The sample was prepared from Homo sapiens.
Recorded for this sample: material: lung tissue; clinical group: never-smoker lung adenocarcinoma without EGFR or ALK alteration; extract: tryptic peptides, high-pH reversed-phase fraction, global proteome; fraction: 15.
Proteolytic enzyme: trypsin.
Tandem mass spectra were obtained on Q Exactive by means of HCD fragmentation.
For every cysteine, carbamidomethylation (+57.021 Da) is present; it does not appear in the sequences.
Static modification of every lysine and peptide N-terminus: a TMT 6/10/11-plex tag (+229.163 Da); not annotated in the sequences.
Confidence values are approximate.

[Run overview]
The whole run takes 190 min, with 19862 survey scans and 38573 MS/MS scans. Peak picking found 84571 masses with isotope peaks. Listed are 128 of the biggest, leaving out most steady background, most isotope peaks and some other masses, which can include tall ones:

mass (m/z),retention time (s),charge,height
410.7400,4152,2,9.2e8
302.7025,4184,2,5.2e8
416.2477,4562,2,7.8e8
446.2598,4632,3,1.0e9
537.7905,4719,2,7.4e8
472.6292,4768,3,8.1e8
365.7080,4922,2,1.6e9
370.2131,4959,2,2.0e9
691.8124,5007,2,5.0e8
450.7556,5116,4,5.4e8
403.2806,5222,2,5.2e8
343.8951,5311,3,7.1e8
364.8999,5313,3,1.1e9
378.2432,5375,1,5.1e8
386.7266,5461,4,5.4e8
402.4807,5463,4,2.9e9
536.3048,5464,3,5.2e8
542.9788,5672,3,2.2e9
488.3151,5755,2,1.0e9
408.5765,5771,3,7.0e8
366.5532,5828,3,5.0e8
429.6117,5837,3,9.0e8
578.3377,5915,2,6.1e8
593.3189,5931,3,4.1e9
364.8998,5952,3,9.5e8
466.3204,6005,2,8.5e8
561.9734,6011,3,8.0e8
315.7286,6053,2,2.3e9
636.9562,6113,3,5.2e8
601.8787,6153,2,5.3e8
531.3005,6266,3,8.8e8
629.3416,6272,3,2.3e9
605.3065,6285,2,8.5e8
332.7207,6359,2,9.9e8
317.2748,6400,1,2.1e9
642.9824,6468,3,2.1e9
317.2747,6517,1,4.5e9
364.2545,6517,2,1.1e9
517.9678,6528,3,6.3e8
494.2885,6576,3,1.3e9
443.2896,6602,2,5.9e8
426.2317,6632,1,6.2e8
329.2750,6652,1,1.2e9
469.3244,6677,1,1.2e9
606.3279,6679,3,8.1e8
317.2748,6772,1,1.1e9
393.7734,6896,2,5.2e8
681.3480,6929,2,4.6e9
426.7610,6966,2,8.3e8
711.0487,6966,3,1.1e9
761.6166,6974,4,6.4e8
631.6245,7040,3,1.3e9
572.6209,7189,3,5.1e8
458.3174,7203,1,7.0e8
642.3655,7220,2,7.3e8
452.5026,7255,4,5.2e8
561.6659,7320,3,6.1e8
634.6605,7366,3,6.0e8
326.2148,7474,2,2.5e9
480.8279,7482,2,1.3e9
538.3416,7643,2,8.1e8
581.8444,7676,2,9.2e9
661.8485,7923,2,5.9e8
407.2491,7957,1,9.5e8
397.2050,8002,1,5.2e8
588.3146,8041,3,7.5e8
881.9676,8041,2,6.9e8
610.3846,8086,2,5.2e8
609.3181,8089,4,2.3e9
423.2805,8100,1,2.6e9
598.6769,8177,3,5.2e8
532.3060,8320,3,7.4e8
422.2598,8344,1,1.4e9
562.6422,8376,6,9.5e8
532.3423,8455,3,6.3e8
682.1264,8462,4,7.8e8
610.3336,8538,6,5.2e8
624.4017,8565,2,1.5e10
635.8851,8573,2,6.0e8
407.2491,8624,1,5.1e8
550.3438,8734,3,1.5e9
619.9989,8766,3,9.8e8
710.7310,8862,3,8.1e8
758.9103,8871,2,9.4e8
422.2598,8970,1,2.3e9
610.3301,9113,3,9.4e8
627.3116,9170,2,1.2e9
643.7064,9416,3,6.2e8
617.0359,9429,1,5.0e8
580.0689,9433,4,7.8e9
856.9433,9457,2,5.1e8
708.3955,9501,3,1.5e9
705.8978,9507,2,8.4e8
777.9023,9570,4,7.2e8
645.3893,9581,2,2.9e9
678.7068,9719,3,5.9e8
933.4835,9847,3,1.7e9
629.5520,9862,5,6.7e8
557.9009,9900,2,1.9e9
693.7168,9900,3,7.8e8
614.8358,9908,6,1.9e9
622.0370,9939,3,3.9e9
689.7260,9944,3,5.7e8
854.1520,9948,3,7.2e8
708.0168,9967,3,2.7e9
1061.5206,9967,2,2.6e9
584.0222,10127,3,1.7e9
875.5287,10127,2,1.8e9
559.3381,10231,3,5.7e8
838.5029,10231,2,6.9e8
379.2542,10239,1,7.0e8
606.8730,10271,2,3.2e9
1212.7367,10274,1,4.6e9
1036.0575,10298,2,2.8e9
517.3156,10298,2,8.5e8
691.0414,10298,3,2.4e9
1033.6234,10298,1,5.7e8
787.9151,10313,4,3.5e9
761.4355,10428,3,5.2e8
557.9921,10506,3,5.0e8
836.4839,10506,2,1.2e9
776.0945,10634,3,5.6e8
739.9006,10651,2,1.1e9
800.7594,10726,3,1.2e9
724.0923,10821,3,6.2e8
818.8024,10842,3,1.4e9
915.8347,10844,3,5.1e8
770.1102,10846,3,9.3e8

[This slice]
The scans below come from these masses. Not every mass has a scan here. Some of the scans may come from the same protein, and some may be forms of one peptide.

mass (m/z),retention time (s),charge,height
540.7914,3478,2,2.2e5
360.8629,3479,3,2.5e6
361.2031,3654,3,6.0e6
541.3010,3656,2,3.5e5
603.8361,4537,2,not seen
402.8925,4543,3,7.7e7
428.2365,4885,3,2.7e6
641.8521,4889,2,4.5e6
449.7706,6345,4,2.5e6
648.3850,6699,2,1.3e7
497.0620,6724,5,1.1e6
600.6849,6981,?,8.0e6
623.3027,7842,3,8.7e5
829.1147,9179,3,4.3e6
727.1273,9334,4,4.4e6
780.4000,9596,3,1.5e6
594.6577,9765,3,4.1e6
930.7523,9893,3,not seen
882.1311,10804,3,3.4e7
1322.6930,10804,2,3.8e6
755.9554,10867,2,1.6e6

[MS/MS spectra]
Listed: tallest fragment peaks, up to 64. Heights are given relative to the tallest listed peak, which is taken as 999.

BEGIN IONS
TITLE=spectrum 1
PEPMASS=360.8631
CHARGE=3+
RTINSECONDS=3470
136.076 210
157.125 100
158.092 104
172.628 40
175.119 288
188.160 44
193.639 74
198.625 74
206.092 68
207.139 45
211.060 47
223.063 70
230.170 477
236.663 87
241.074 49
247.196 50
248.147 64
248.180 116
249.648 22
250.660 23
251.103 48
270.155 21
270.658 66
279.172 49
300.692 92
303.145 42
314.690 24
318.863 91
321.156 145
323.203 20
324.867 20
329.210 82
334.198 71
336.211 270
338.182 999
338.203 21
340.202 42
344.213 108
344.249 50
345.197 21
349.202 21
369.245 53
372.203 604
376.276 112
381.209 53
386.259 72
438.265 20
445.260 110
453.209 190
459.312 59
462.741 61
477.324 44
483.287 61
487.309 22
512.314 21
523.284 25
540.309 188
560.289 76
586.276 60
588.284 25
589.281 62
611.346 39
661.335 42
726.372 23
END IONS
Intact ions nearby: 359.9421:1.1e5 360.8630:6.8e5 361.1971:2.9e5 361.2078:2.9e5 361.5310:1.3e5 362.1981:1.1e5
Ions assigned: y1+ (175.12); y2+ (338.18); y3+ (453.21); b1++ (193.64); b2++ (250.66); b3++ (279.17); b4++ (314.69); b5++ (372.20); y1-NH3+ (158.09); y2-NH3+ (321.16); b2-NH3+ (483.29); b3-NH3+ (540.31); b3-NH3++ (270.66); b4-NH3+ (611.35); b5-NH3+ (726.37); immonium Y (136.08); whole tag (230.17)
Sequences that fit:
1. RNGADYR	98%
Source protein: E3 ubiquitin-protein ligase HUWE1 (HUWE1, Q7Z6Z7)

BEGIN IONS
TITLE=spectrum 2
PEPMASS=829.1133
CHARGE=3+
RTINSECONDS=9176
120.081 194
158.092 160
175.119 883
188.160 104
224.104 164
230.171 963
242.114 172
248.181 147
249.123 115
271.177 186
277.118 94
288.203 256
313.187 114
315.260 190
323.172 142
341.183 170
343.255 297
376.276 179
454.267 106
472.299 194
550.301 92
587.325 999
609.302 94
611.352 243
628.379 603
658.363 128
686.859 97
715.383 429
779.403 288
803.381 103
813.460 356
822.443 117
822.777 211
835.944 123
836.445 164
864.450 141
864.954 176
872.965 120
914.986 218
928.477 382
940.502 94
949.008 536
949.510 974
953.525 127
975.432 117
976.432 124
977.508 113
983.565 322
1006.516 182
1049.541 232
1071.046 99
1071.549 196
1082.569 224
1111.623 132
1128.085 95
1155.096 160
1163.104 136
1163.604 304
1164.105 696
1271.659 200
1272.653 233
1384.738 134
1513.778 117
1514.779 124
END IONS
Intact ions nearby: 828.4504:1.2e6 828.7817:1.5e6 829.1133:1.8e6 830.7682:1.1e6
Ions assigned: y1+ (175.12); y2+ (288.20); y6+ (628.38); y8+ (813.46); y10+ (983.57); y11+ (1111.62); y12+ (1271.66); y13+ (1384.74); y14+ (1513.78); y18++ (949.01); y19++ (1006.52); y20++ (1071.05); b1+ (343.26); b2+ (472.30); b3+ (587.33); b4+ (658.36); b5+ (715.38); b8++ (550.30); b10++ (686.86); b12++ (779.40); b13++ (835.94); b14++ (864.45); b15++ (928.48); y1-NH3+ (158.09); y2-NH3+ (271.18); y6-NH3+ (611.35); y18-NH3++ (940.50); b7-NH3+ (953.53); b8-NH3+ (1082.57); a1+ (315.26); precursor-H2O+++ (822.44); precursor-NH3+++ (822.78); int. PGS-H2O (224.10); int. PGS (242.11); int. PGSV (341.18); int. PGSVL (454.27); whole tag (230.17); b13++ 13C (836.45); b14++ 13C (864.95); y18++ 13C (949.51); y20++ 13C (1071.55); y12+ 13C (1272.65); y14+ 13C (1514.78)
Sequences that fit:
1. LEDAGVRELCQGLGQPGSVLR via the M+2 peak	99%
Source protein: Ribonuclease inhibitor (RNH1, P13489)

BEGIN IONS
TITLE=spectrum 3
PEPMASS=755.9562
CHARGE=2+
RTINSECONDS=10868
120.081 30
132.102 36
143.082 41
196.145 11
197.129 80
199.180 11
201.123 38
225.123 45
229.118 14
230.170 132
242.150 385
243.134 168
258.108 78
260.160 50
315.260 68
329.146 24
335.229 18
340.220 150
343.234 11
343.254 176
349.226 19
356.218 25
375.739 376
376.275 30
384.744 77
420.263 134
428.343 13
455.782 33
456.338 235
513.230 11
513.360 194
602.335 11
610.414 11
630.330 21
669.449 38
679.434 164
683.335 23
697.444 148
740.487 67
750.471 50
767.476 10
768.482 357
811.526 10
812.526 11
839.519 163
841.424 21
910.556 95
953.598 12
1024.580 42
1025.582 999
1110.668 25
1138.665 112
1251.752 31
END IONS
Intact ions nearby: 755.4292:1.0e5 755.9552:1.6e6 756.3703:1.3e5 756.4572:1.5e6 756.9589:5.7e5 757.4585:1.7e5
Ions assigned: y1+ (132.10); y2+ (260.16); b1+ (343.25); b2+ (456.34); b3+ (513.36); b4+ (610.41); b5+ (697.44); b6+ (768.48); b7+ (839.52); b8+ (910.56); b9+ (1025.58); b10+ (1138.67); b11+ (1251.75); y2-H2O+ (242.15); y2-NH3+ (243.13); y3-NH3+ (356.22); b5-H2O+ (679.43); b6-H2O+ (750.47); a1+ (315.26); a2+ (428.34); a5+ (669.45); a6+ (740.49); a7+ (811.53); a10+ (1110.67); int. AA (143.08); int. DI-CO (201.12); int. DI (229.12); int. AAD (258.11); int. AAAD (329.15); int. PSAAAD (513.23); whole tag (230.17)
Sequences that fit:
1. LLGPSAAADILQL	99%
Source protein: E3 ubiquitin-protein ligase HUWE1 (HUWE1, Q7Z6Z7)

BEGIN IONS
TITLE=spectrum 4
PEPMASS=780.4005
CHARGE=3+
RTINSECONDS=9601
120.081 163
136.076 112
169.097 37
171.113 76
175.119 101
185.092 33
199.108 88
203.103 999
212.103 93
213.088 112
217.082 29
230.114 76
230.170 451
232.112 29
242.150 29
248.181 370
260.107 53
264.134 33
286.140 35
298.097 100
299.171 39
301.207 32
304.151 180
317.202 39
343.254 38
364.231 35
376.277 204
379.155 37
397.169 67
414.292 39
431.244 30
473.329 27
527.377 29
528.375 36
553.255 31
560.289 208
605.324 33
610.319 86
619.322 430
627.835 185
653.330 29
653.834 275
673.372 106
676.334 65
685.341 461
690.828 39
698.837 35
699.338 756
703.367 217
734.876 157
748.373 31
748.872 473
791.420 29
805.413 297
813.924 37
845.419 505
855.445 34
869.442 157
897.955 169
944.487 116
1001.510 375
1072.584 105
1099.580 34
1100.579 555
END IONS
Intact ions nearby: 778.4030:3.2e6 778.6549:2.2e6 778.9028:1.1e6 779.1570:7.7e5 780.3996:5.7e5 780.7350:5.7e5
Ions assigned: y2+ (203.10); y3+ (304.15); b1+ (317.20); b2+ (431.24); b3+ (560.29); b4+ (673.37); b6+ (845.42); b7+ (944.49); b8+ (1001.51); b9+ (1100.58); b10++ (619.32); b11++ (699.34); b12++ (748.87); b13++ (805.41); b14++ (869.44); b15++ (897.96); y2-H2O+ (185.09); y3-H2O+ (286.14); b10-H2O++ (610.32); b11-NH3++ (690.83); a9+ (1072.58); int. LG (171.11); int. TP (199.11); int. QT-H2O (212.10); int. QT (230.11); int. CV-CO (232.11); int. LQ (242.15); int. CV (260.11); int. HC (298.10); int. LQG (299.17); whole tag (230.17)
Sequences that fit:
1. SNELGDVGVHCVLQGLQTPS	99%
Source protein: Ribonuclease inhibitor (RNH1, P13489)

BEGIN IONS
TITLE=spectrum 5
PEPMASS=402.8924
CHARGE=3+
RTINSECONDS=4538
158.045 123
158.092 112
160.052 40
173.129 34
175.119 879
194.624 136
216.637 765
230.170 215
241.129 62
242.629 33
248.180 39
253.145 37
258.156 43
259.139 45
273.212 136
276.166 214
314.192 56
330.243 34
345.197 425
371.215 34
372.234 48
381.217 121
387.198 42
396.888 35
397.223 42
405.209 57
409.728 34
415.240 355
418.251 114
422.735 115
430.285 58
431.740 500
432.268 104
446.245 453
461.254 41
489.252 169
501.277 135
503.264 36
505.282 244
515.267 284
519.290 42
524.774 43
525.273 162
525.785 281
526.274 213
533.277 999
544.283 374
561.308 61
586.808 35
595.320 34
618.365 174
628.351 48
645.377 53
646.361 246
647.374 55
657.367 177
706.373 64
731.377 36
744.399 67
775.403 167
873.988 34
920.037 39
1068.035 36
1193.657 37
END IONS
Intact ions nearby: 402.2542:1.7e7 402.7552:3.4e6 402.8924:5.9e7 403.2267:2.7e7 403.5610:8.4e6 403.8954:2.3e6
Ions assigned: y1+ (175.12); y3+ (432.27); y3++ (216.64); y4+ (561.31); y6++ (381.22); y7++ (431.74); b1+ (345.20); b2+ (446.25); b3+ (533.28); b4+ (646.36); b5+ (775.40); y1-NH3+ (158.09); y2-NH3+ (314.19); y3-NH3+ (415.24); y4-NH3+ (544.28); y5-NH3+ (657.37); y6-NH3+ (744.40); y7-H2O++ (422.74); b3-H2O+ (515.27); b4-H2O+ (628.35); a2+ (418.25); a3+ (505.28); a4+ (618.37); precursor-H2O+++ (396.89); int. TR (258.16); int. ETR (387.20); whole tag (230.17); precursor-H2O+++ 13C (397.22)
Sequences that fit:
1. DTSLETRR	99%
Source protein: Bifunctional purine biosynthesis protein ATIC (ATIC, P31939)

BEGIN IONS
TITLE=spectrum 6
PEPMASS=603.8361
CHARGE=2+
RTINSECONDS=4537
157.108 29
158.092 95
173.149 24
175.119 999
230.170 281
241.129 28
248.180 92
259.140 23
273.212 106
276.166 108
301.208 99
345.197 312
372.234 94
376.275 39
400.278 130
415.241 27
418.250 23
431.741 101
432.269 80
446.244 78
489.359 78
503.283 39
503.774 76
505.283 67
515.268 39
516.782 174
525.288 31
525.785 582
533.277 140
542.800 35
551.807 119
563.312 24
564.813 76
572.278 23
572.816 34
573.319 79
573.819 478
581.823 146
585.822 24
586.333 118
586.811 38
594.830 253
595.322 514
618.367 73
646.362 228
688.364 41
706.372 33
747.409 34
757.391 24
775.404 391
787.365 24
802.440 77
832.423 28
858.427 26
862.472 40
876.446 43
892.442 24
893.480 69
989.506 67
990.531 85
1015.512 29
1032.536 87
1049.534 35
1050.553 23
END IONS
Same neutral mass as scan 5, at another charge and at about the same time. Shared peaks include that scan's b1+, b2+, b3+, b4+, b5+, y1+, y3+ and y7++.
Ions assigned: y1+ (175.12); y3+ (432.27); y7+ (862.47); y7++ (431.74); b1+ (345.20); b2+ (446.24); b3+ (533.28); b4+ (646.36); b5+ (775.40); b6+ (876.45); b7++ (516.78); y1-H2O+ (157.11); y1-NH3+ (158.09); y3-NH3+ (415.24); b3-H2O+ (515.27); b5-H2O+ (757.39); a2+ (418.25); a3+ (505.28); a4+ (618.37); a5+ (747.41); precursor-H2O++ (594.83); precursor-NH3++ (595.32); whole tag (230.17)
Sequences that fit:
1. DTSLETRR	98%
Source protein: Bifunctional purine biosynthesis protein ATIC (ATIC, P31939)

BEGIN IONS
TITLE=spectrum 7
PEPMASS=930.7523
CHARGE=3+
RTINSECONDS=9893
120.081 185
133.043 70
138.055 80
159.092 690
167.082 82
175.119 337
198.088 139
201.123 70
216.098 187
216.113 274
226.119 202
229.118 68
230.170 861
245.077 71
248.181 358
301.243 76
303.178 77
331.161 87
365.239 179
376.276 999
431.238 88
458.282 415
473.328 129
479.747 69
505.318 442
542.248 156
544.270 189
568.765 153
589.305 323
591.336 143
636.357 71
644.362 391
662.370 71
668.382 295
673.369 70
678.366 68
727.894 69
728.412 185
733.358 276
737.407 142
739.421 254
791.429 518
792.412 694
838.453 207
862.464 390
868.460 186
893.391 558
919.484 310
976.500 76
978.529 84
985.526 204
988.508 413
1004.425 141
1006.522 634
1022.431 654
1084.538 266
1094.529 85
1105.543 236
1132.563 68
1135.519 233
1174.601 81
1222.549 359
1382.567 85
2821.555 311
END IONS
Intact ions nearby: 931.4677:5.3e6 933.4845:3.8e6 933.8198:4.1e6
Ions assigned: y1+ (175.12); y2+ (303.18); y3+ (431.24); y5+ (589.31); y7+ (733.36); y8+ (893.39); y9+ (1022.43); y10+ (1135.52); y11+ (1222.55); y12+ (1382.57); b2+ (458.28); b3+ (644.36); b4+ (791.43); b5+ (862.46); b6+ (919.48); b7+ (1006.52); y9-H2O+ (1004.43); b7-H2O+ (988.51); a1+ (301.24); a7+ (978.53); int. AGS-H2O (198.09); int. SI (201.12); int. AGS (216.10); immonium F (120.08); immonium C(cam) (133.04); immonium W (159.09); whole tag (230.17)
Sequences that fit:
1. VEWFAGSWSQ[Deamidated]CSIECGSGTQQR	75%
2. VEWFAGSWSQCSIECGSGTQQR via the M+1 peak	15%
Deamidation and a 13C precursor both add about 1 Da.
Source protein: Thrombospondin type-1 domain-containing protein 4 (THSD4, Q6ZMP0)

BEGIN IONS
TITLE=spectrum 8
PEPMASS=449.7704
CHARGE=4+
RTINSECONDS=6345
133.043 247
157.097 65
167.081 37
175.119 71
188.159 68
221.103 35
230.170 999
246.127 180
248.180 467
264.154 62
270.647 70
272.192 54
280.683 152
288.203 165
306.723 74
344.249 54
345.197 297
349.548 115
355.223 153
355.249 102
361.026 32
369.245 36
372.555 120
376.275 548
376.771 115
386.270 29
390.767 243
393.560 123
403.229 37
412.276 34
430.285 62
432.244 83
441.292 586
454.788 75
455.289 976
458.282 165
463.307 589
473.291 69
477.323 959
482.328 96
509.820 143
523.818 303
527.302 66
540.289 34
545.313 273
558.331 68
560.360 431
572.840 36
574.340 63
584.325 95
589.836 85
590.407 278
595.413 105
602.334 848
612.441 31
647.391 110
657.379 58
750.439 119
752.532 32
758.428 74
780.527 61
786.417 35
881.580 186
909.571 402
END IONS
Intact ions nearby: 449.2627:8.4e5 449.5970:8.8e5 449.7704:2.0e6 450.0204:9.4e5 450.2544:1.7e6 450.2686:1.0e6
Ions assigned: y1+ (376.28); y2+ (477.32); y3+ (590.41); y4+ (750.44); b1+ (386.27); b3+ (612.44); b3++ (306.72); b4++ (355.25); b5+ (780.53); b5++ (390.77); b6+ (909.57); b6++ (455.29); b7++ (523.82); b7+++ (349.55); b2-NH3+ (482.33); b3-NH3+ (595.41); a5+ (752.53); a6+ (881.58); immonium C(cam) (133.04); whole tag (230.17)
Sequences that fit:
1. RLLPAEHCITK	99%
Source protein: Zinc finger MIZ domain-containing protein 1 (ZMIZ1, Q9ULJ6) (or a close relative)

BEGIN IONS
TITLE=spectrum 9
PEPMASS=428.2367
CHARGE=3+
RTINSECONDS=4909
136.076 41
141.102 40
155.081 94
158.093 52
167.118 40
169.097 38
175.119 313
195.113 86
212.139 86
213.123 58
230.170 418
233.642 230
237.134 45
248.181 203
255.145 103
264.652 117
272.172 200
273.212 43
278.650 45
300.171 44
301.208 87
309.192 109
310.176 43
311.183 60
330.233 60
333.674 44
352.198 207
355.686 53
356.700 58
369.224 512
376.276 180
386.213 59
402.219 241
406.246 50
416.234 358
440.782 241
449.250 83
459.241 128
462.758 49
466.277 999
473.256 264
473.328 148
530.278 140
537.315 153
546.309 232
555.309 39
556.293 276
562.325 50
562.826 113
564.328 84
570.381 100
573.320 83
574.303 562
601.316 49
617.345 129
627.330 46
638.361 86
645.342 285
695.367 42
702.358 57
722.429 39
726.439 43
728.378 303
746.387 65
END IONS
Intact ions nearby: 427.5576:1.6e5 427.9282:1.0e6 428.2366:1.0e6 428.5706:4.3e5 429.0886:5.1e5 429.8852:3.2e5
Ions assigned: y1+ (175.12); y2+ (272.17); y3+ (369.22); y4+ (466.28); y4++ (233.64); y5+ (537.32); y6+ (638.36); b1+ (301.21); b2+ (416.23); b3+ (473.26); b4+ (574.30); b5+ (645.34); b6+ (746.39); y1-NH3+ (158.09); y2-NH3+ (255.15); y3-NH3+ (352.20); y4-NH3+ (449.25); b4-H2O+ (556.29); b5-H2O+ (627.33); b6-H2O+ (728.38); a1+ (273.21); a4+ (546.31); a5+ (617.35); int. AP-CO (141.10); int. PP-CO (167.12); int. AP (169.10); int. PP (195.11); whole tag (230.17)
Sequences that fit:
1. ADGTATAPPPR	99%
Source protein: E3 ubiquitin-protein ligase HUWE1 (HUWE1, Q7Z6Z7)

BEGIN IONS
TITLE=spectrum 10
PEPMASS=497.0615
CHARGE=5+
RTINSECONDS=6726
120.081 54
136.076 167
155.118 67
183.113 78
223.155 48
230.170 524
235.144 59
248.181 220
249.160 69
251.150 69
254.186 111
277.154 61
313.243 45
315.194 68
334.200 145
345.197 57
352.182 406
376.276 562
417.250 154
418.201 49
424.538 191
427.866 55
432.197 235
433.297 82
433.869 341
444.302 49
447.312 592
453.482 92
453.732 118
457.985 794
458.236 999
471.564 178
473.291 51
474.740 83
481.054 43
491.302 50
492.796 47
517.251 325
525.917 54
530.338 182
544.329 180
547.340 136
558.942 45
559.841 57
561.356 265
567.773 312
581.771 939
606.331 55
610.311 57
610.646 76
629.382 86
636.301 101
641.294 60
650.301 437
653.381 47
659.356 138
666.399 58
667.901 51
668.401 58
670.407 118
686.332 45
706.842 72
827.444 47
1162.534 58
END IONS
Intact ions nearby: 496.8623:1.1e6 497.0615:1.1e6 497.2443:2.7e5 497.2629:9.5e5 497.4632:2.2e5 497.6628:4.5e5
Ions assigned: y1+ (376.28); y2+ (447.31); y3+ (561.36); b1+ (345.20); b2++ (251.15); b4++ (352.18); b5++ (432.20); b7++ (517.25); b8+ (1162.53); b8++ (581.77); b9++ (650.30); b9+++ (433.87); b10++ (706.84); b10+++ (471.56); b11+++ (525.92); b12+++ (558.94); y3-NH3+ (544.33); b4-NH3+ (686.33); b9-H2O++ (641.29); int. LY-CO (249.16); int. LY (277.15); immonium Y (136.08); whole tag (230.17)
Sequences that fit:
1. DRSDCLGEHLYVM[Oxidation]VNAK	90%
Source protein: Methylosome subunit pICln (CLNS1A, P54105)

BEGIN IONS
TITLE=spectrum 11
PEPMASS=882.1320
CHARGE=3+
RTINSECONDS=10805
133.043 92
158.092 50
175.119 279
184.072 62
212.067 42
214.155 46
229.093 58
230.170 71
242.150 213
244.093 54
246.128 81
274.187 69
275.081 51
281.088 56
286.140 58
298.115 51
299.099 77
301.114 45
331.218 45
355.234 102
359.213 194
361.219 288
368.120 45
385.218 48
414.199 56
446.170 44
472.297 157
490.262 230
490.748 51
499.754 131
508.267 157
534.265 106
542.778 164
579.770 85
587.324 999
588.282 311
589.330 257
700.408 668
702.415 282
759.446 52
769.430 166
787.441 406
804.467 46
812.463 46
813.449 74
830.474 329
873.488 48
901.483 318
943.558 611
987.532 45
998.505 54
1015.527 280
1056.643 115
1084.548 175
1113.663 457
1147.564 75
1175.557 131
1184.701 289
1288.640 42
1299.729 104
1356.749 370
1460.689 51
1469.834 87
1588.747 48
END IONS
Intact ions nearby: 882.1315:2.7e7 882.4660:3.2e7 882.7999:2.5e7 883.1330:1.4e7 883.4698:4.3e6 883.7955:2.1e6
Ions assigned: y1+ (175.12); y2+ (274.19); y3+ (361.22); y4+ (490.26); y5+ (589.33); y6+ (702.42); y7+ (830.47); y8+ (943.56); y9+ (1056.64); y10+ (1113.66); y11+ (1184.70); y12+ (1299.73); y13+ (1356.75); y14+ (1469.83); b1+ (359.21); b2+ (472.30); b3+ (587.32); b4+ (700.41); b5+ (787.44); b6+ (901.48); b7+ (1015.53); b8+ (1175.56); b9+ (1288.64); b11+ (1460.69); b13+ (1588.75); y1-NH3+ (158.09); y7-H2O+ (812.46); y7-NH3+ (813.45); b5-H2O+ (769.43); b7-NH3+ (998.51); a1+ (331.22); a5+ (759.45); a6+ (873.49); a7+ (987.53); a8+ (1147.56); int. LQ-CO (214.16); int. NN (229.09); int. LQ (242.15); int. GDA (244.09); int. NC (275.08); int. LGD (286.14); int. GDAG (301.11); int. ILQ (355.23); int. CLGD (446.17); immonium C(cam) (133.04); whole tag (230.17)
Sequences that fit:
1. ELDLSNNCLGDAGILQLVESVR	99%
Source protein: Ribonuclease inhibitor (RNH1, P13489)

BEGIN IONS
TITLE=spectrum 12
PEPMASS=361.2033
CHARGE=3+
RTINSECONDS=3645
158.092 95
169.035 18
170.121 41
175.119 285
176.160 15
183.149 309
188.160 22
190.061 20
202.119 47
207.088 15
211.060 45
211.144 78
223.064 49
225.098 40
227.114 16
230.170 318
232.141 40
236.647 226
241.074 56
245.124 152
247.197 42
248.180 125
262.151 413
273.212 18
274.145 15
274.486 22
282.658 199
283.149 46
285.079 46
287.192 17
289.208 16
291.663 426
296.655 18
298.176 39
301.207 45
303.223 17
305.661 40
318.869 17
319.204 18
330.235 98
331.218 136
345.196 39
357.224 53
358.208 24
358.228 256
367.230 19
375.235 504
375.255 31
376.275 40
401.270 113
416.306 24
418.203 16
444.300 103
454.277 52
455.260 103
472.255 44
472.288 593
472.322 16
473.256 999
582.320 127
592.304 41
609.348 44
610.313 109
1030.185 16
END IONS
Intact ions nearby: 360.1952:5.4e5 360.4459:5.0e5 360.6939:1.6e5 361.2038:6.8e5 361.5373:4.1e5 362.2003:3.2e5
Ions assigned: y1+ (175.12); y2+ (262.15); y3+ (375.24); y4+ (472.29); y4++ (236.65); y5+ (609.35); b1+ (358.23); b2+ (473.26); b3+ (610.31); b3++ (305.66); y1-NH3+ (158.09); y2-NH3+ (245.12); y3-H2O+ (357.22); y3-NH3+ (358.21); y4-H2O+ (454.28); y4-NH3+ (455.26); b3-H2O+ (592.30); b3-H2O++ (296.66); a1+ (330.24); a3+ (582.32); int. PI-CO (183.15); int. PI (211.14); int. PIS (298.18); whole tag (230.17)
Sequences that fit:
1. QDHPISR	99%
Source protein: 2-oxoisovalerate dehydrogenase subunit alpha, mitochondrial (BCKDHA, P12694)

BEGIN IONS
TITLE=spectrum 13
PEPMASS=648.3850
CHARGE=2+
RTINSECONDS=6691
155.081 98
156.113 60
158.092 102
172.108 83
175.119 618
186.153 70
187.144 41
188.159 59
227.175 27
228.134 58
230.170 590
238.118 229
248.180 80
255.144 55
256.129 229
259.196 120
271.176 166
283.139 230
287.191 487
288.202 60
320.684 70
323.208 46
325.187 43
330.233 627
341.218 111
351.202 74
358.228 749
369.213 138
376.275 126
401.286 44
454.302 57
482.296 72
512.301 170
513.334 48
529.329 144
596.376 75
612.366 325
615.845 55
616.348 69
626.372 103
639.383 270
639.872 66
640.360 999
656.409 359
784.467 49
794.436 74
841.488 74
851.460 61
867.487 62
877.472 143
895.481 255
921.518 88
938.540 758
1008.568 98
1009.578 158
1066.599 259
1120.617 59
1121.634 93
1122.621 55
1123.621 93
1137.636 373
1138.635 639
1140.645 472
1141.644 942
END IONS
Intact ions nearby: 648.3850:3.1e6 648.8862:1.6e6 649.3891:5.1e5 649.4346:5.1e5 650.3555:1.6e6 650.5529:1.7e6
Ions assigned: y1+ (175.12); y2+ (288.20); y3+ (401.29); y6+ (656.41); y7+ (784.47); y8+ (841.49); y9+ (938.54); y10+ (1009.58); b1+ (287.19); b2+ (358.23); b4+ (512.30); b5+ (640.36); b7+ (794.44); b8+ (895.48); b9+ (1008.57); y1-NH3+ (158.09); y2-NH3+ (271.18); y9-NH3+ (921.52); b8-H2O+ (877.47); a1+ (259.20); a2+ (330.23); a5+ (612.37); a8+ (867.49); precursor-H2O++ (639.38); precursor-NH3++ (639.87); int. PG (155.08); int. IL (227.18); int. PGT-H2O (238.12); int. PGT (256.13); int. PGQ (283.14); int. PGTI (369.21); int. PGTIL (482.30); whole tag (230.17)
Sequences that fit:
1. GAPGQPGTILR	99%
Source protein: Host cell factor 1 (HCFC1, P51610)

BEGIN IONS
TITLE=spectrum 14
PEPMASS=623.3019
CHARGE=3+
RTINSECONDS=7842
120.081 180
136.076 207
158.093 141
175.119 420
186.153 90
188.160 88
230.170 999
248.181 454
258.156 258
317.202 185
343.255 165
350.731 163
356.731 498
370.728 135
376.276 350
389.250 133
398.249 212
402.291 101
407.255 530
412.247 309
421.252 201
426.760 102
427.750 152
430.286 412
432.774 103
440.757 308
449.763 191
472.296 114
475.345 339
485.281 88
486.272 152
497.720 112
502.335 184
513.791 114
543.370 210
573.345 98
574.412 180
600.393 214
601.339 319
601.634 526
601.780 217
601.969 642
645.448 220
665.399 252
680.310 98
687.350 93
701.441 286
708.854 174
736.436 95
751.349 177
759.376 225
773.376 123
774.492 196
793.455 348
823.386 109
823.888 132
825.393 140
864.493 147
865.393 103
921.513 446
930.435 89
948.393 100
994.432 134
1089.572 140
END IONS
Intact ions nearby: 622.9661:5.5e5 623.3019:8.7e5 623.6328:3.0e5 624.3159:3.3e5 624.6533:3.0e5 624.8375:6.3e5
Ions assigned: y1+ (175.12); b1+ (343.26); b2+ (472.30); b3+ (601.34); b6++ (486.27); b10++ (708.85); b11++ (773.38); y1-NH3+ (158.09); y2-CH4SO+ (258.16); a3+ (573.35); precursor-CH4SO+++ (601.63); whole tag (230.17); precursor-CH4SO+++ 13C (601.97)
Sequences that fit:
1. IEEVRDAMENEM[Oxidation]R via the M+1 peak	70%
2. none of these	30%
Source protein: MICOS complex subunit MIC60 (IMMT, Q16891), if the peptide is right

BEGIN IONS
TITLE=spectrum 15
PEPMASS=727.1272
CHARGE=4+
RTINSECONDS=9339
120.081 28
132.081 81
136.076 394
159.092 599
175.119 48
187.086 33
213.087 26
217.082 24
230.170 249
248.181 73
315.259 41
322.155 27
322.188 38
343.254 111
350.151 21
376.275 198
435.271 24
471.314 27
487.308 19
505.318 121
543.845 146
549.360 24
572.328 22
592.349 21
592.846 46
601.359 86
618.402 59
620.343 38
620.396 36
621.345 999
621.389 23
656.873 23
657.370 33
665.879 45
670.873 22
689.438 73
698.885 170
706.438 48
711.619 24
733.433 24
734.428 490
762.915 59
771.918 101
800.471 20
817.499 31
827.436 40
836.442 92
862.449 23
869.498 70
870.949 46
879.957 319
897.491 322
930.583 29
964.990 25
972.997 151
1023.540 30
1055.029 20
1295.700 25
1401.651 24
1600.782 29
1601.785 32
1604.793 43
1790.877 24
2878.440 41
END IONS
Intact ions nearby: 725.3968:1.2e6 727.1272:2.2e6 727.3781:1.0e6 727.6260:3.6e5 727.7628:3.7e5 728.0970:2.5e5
Ions assigned: y1+ (376.28); y2+ (505.32); y3+ (618.40); y4+ (689.44); y5+ (817.50); y6+ (930.58); y7++ (543.85); y8++ (601.36); y9++ (665.88); b1+ (343.25); b3+ (621.35); b4+ (734.43); b5+ (897.49); y2-H2O+ (487.31); y5-NH3+ (800.47); y8-H2O++ (592.35); y8-NH3++ (592.85); y9-H2O++ (656.87); y9-NH3++ (657.37); a1+ (315.26); a4+ (706.44); a5+ (869.50); int. SE (217.08); int. YW-CO (322.16); int. YW (350.15); immonium Y (136.08); immonium W (159.09); whole tag (230.17)
Sequences that fit:
1. LYDIYWSEEM[Oxidation]EDRLQALEK	75%
2. LYDIYW[Oxidation]SEEMEDRLQALEK	10%
Same sequence; the site is what is uncertain.
Source protein: Ribonuclease inhibitor (RNH1, P13489)

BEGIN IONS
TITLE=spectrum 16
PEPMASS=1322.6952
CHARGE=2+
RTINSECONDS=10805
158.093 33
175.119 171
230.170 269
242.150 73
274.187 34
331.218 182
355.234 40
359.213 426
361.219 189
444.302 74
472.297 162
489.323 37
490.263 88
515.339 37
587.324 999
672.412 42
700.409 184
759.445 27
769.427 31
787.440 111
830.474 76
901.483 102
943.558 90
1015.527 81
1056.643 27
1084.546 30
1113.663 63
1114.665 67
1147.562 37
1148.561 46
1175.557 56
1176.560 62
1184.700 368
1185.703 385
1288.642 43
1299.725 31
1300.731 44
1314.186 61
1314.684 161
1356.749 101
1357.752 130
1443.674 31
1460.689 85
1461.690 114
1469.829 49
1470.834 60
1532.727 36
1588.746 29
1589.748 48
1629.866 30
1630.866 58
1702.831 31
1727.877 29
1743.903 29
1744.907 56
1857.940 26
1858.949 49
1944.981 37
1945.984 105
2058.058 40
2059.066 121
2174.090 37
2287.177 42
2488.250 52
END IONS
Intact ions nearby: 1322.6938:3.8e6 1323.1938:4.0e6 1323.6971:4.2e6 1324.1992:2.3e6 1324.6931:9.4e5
Same neutral mass as scan 11, at another charge and at about the same time. Shared peaks include that scan's y7+, y8+, y9+, y10+, y11+, y12+, y13+ and y14+.
Ions assigned: y1+ (175.12); y2+ (274.19); y3+ (361.22); y4+ (490.26); y7+ (830.47); y8+ (943.56); y9+ (1056.64); y10+ (1113.66); y11+ (1184.70); y12+ (1299.73); y13+ (1356.75); y14+ (1469.83); y15+ (1629.87); y16+ (1743.90); y17+ (1857.94); y18+ (1944.98); y19+ (2058.06); b1+ (359.21); b2+ (472.30); b3+ (587.32); b4+ (700.41); b5+ (787.44); b6+ (901.48); b7+ (1015.53); b8+ (1175.56); b9+ (1288.64); b11+ (1460.69); b13+ (1588.75); y1-NH3+ (158.09); b5-H2O+ (769.43); b11-NH3+ (1443.67); a1+ (331.22); a2+ (444.30); a4+ (672.41); a5+ (759.45); a8+ (1147.56); precursor-NH3++ (1314.19); int. LQ (242.15); int. ILQ (355.23); whole tag (230.17); y10+ 13C (1114.67); a8+ 13C (1148.56); b8+ 13C (1176.56); y11+ 13C (1185.70); y12+ 13C (1300.73); precursor-NH3++ 13C (1314.68); y13+ 13C (1357.75); b11+ 13C (1461.69); y14+ 13C (1470.83); b13+ 13C (1589.75); y15+ 13C (1630.87); y16+ 13C (1744.91); y17+ 13C (1858.95)
Sequences that fit:
1. ELDLSNNCLGDAGILQLVESVR	99%
Source protein: Ribonuclease inhibitor (RNH1, P13489)

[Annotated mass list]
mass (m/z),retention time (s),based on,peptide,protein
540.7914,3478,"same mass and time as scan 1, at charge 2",RNGADYR,HUWE1
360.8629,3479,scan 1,RNGADYR,HUWE1
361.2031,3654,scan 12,QDHPISR,BCKDHA
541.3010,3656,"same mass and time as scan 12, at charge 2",QDHPISR,BCKDHA
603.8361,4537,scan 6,DTSLETRR,ATIC
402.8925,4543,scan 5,DTSLETRR,ATIC
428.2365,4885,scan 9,ADGTATAPPPR,HUWE1
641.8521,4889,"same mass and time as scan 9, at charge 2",ADGTATAPPPR,HUWE1
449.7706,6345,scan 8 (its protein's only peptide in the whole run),RLLPAEHCITK,ZMIZ1 (or a close relative) (rests on one peptide)
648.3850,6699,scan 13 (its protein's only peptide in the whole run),GAPGQPGTILR,HCFC1 (rests on one peptide)
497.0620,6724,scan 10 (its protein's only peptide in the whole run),DRSDCLGEHLYVM[Oxidation]VNAK,CLNS1A (rests on one peptide)
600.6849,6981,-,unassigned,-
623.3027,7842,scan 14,IEEVRDAMENEM[Oxidation]R via the M+1 peak (uncertain),"IMMT, if the peptide is right"
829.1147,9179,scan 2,LEDAGVRELCQGLGQPGSVLR via the M+2 peak,RNH1
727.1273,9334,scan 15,LYDIYWSEEM[Oxidation]EDRLQALEK (site uncertain),RNH1
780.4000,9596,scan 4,SNELGDVGVHCVLQGLQTPS,RNH1
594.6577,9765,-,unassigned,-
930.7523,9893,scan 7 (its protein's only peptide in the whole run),VEWFAGSWSQ[Deamidated]CSIECGSGTQQR (uncertain),THSD4 (rests on one peptide)
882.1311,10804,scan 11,ELDLSNNCLGDAGILQLVESVR,RNH1
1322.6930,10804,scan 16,ELDLSNNCLGDAGILQLVESVR,RNH1
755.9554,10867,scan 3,LLGPSAAADILQL,HUWE1

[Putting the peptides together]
- Scans 1, 3 and 9: 3 peptides of E3 ubiquitin-protein ligase HUWE1 (HUWE1, Q7Z6Z7). These scans cover residues 707-717, 1471-1477 and 2580-2592 of its 4374 residues.
- Scans 2, 4, 11, 15 and 16: 4 peptides of Ribonuclease inhibitor (RNH1, P13489). These scans cover residues 65-84, 353-373, 402-423 and 434-452 of its 461 residues.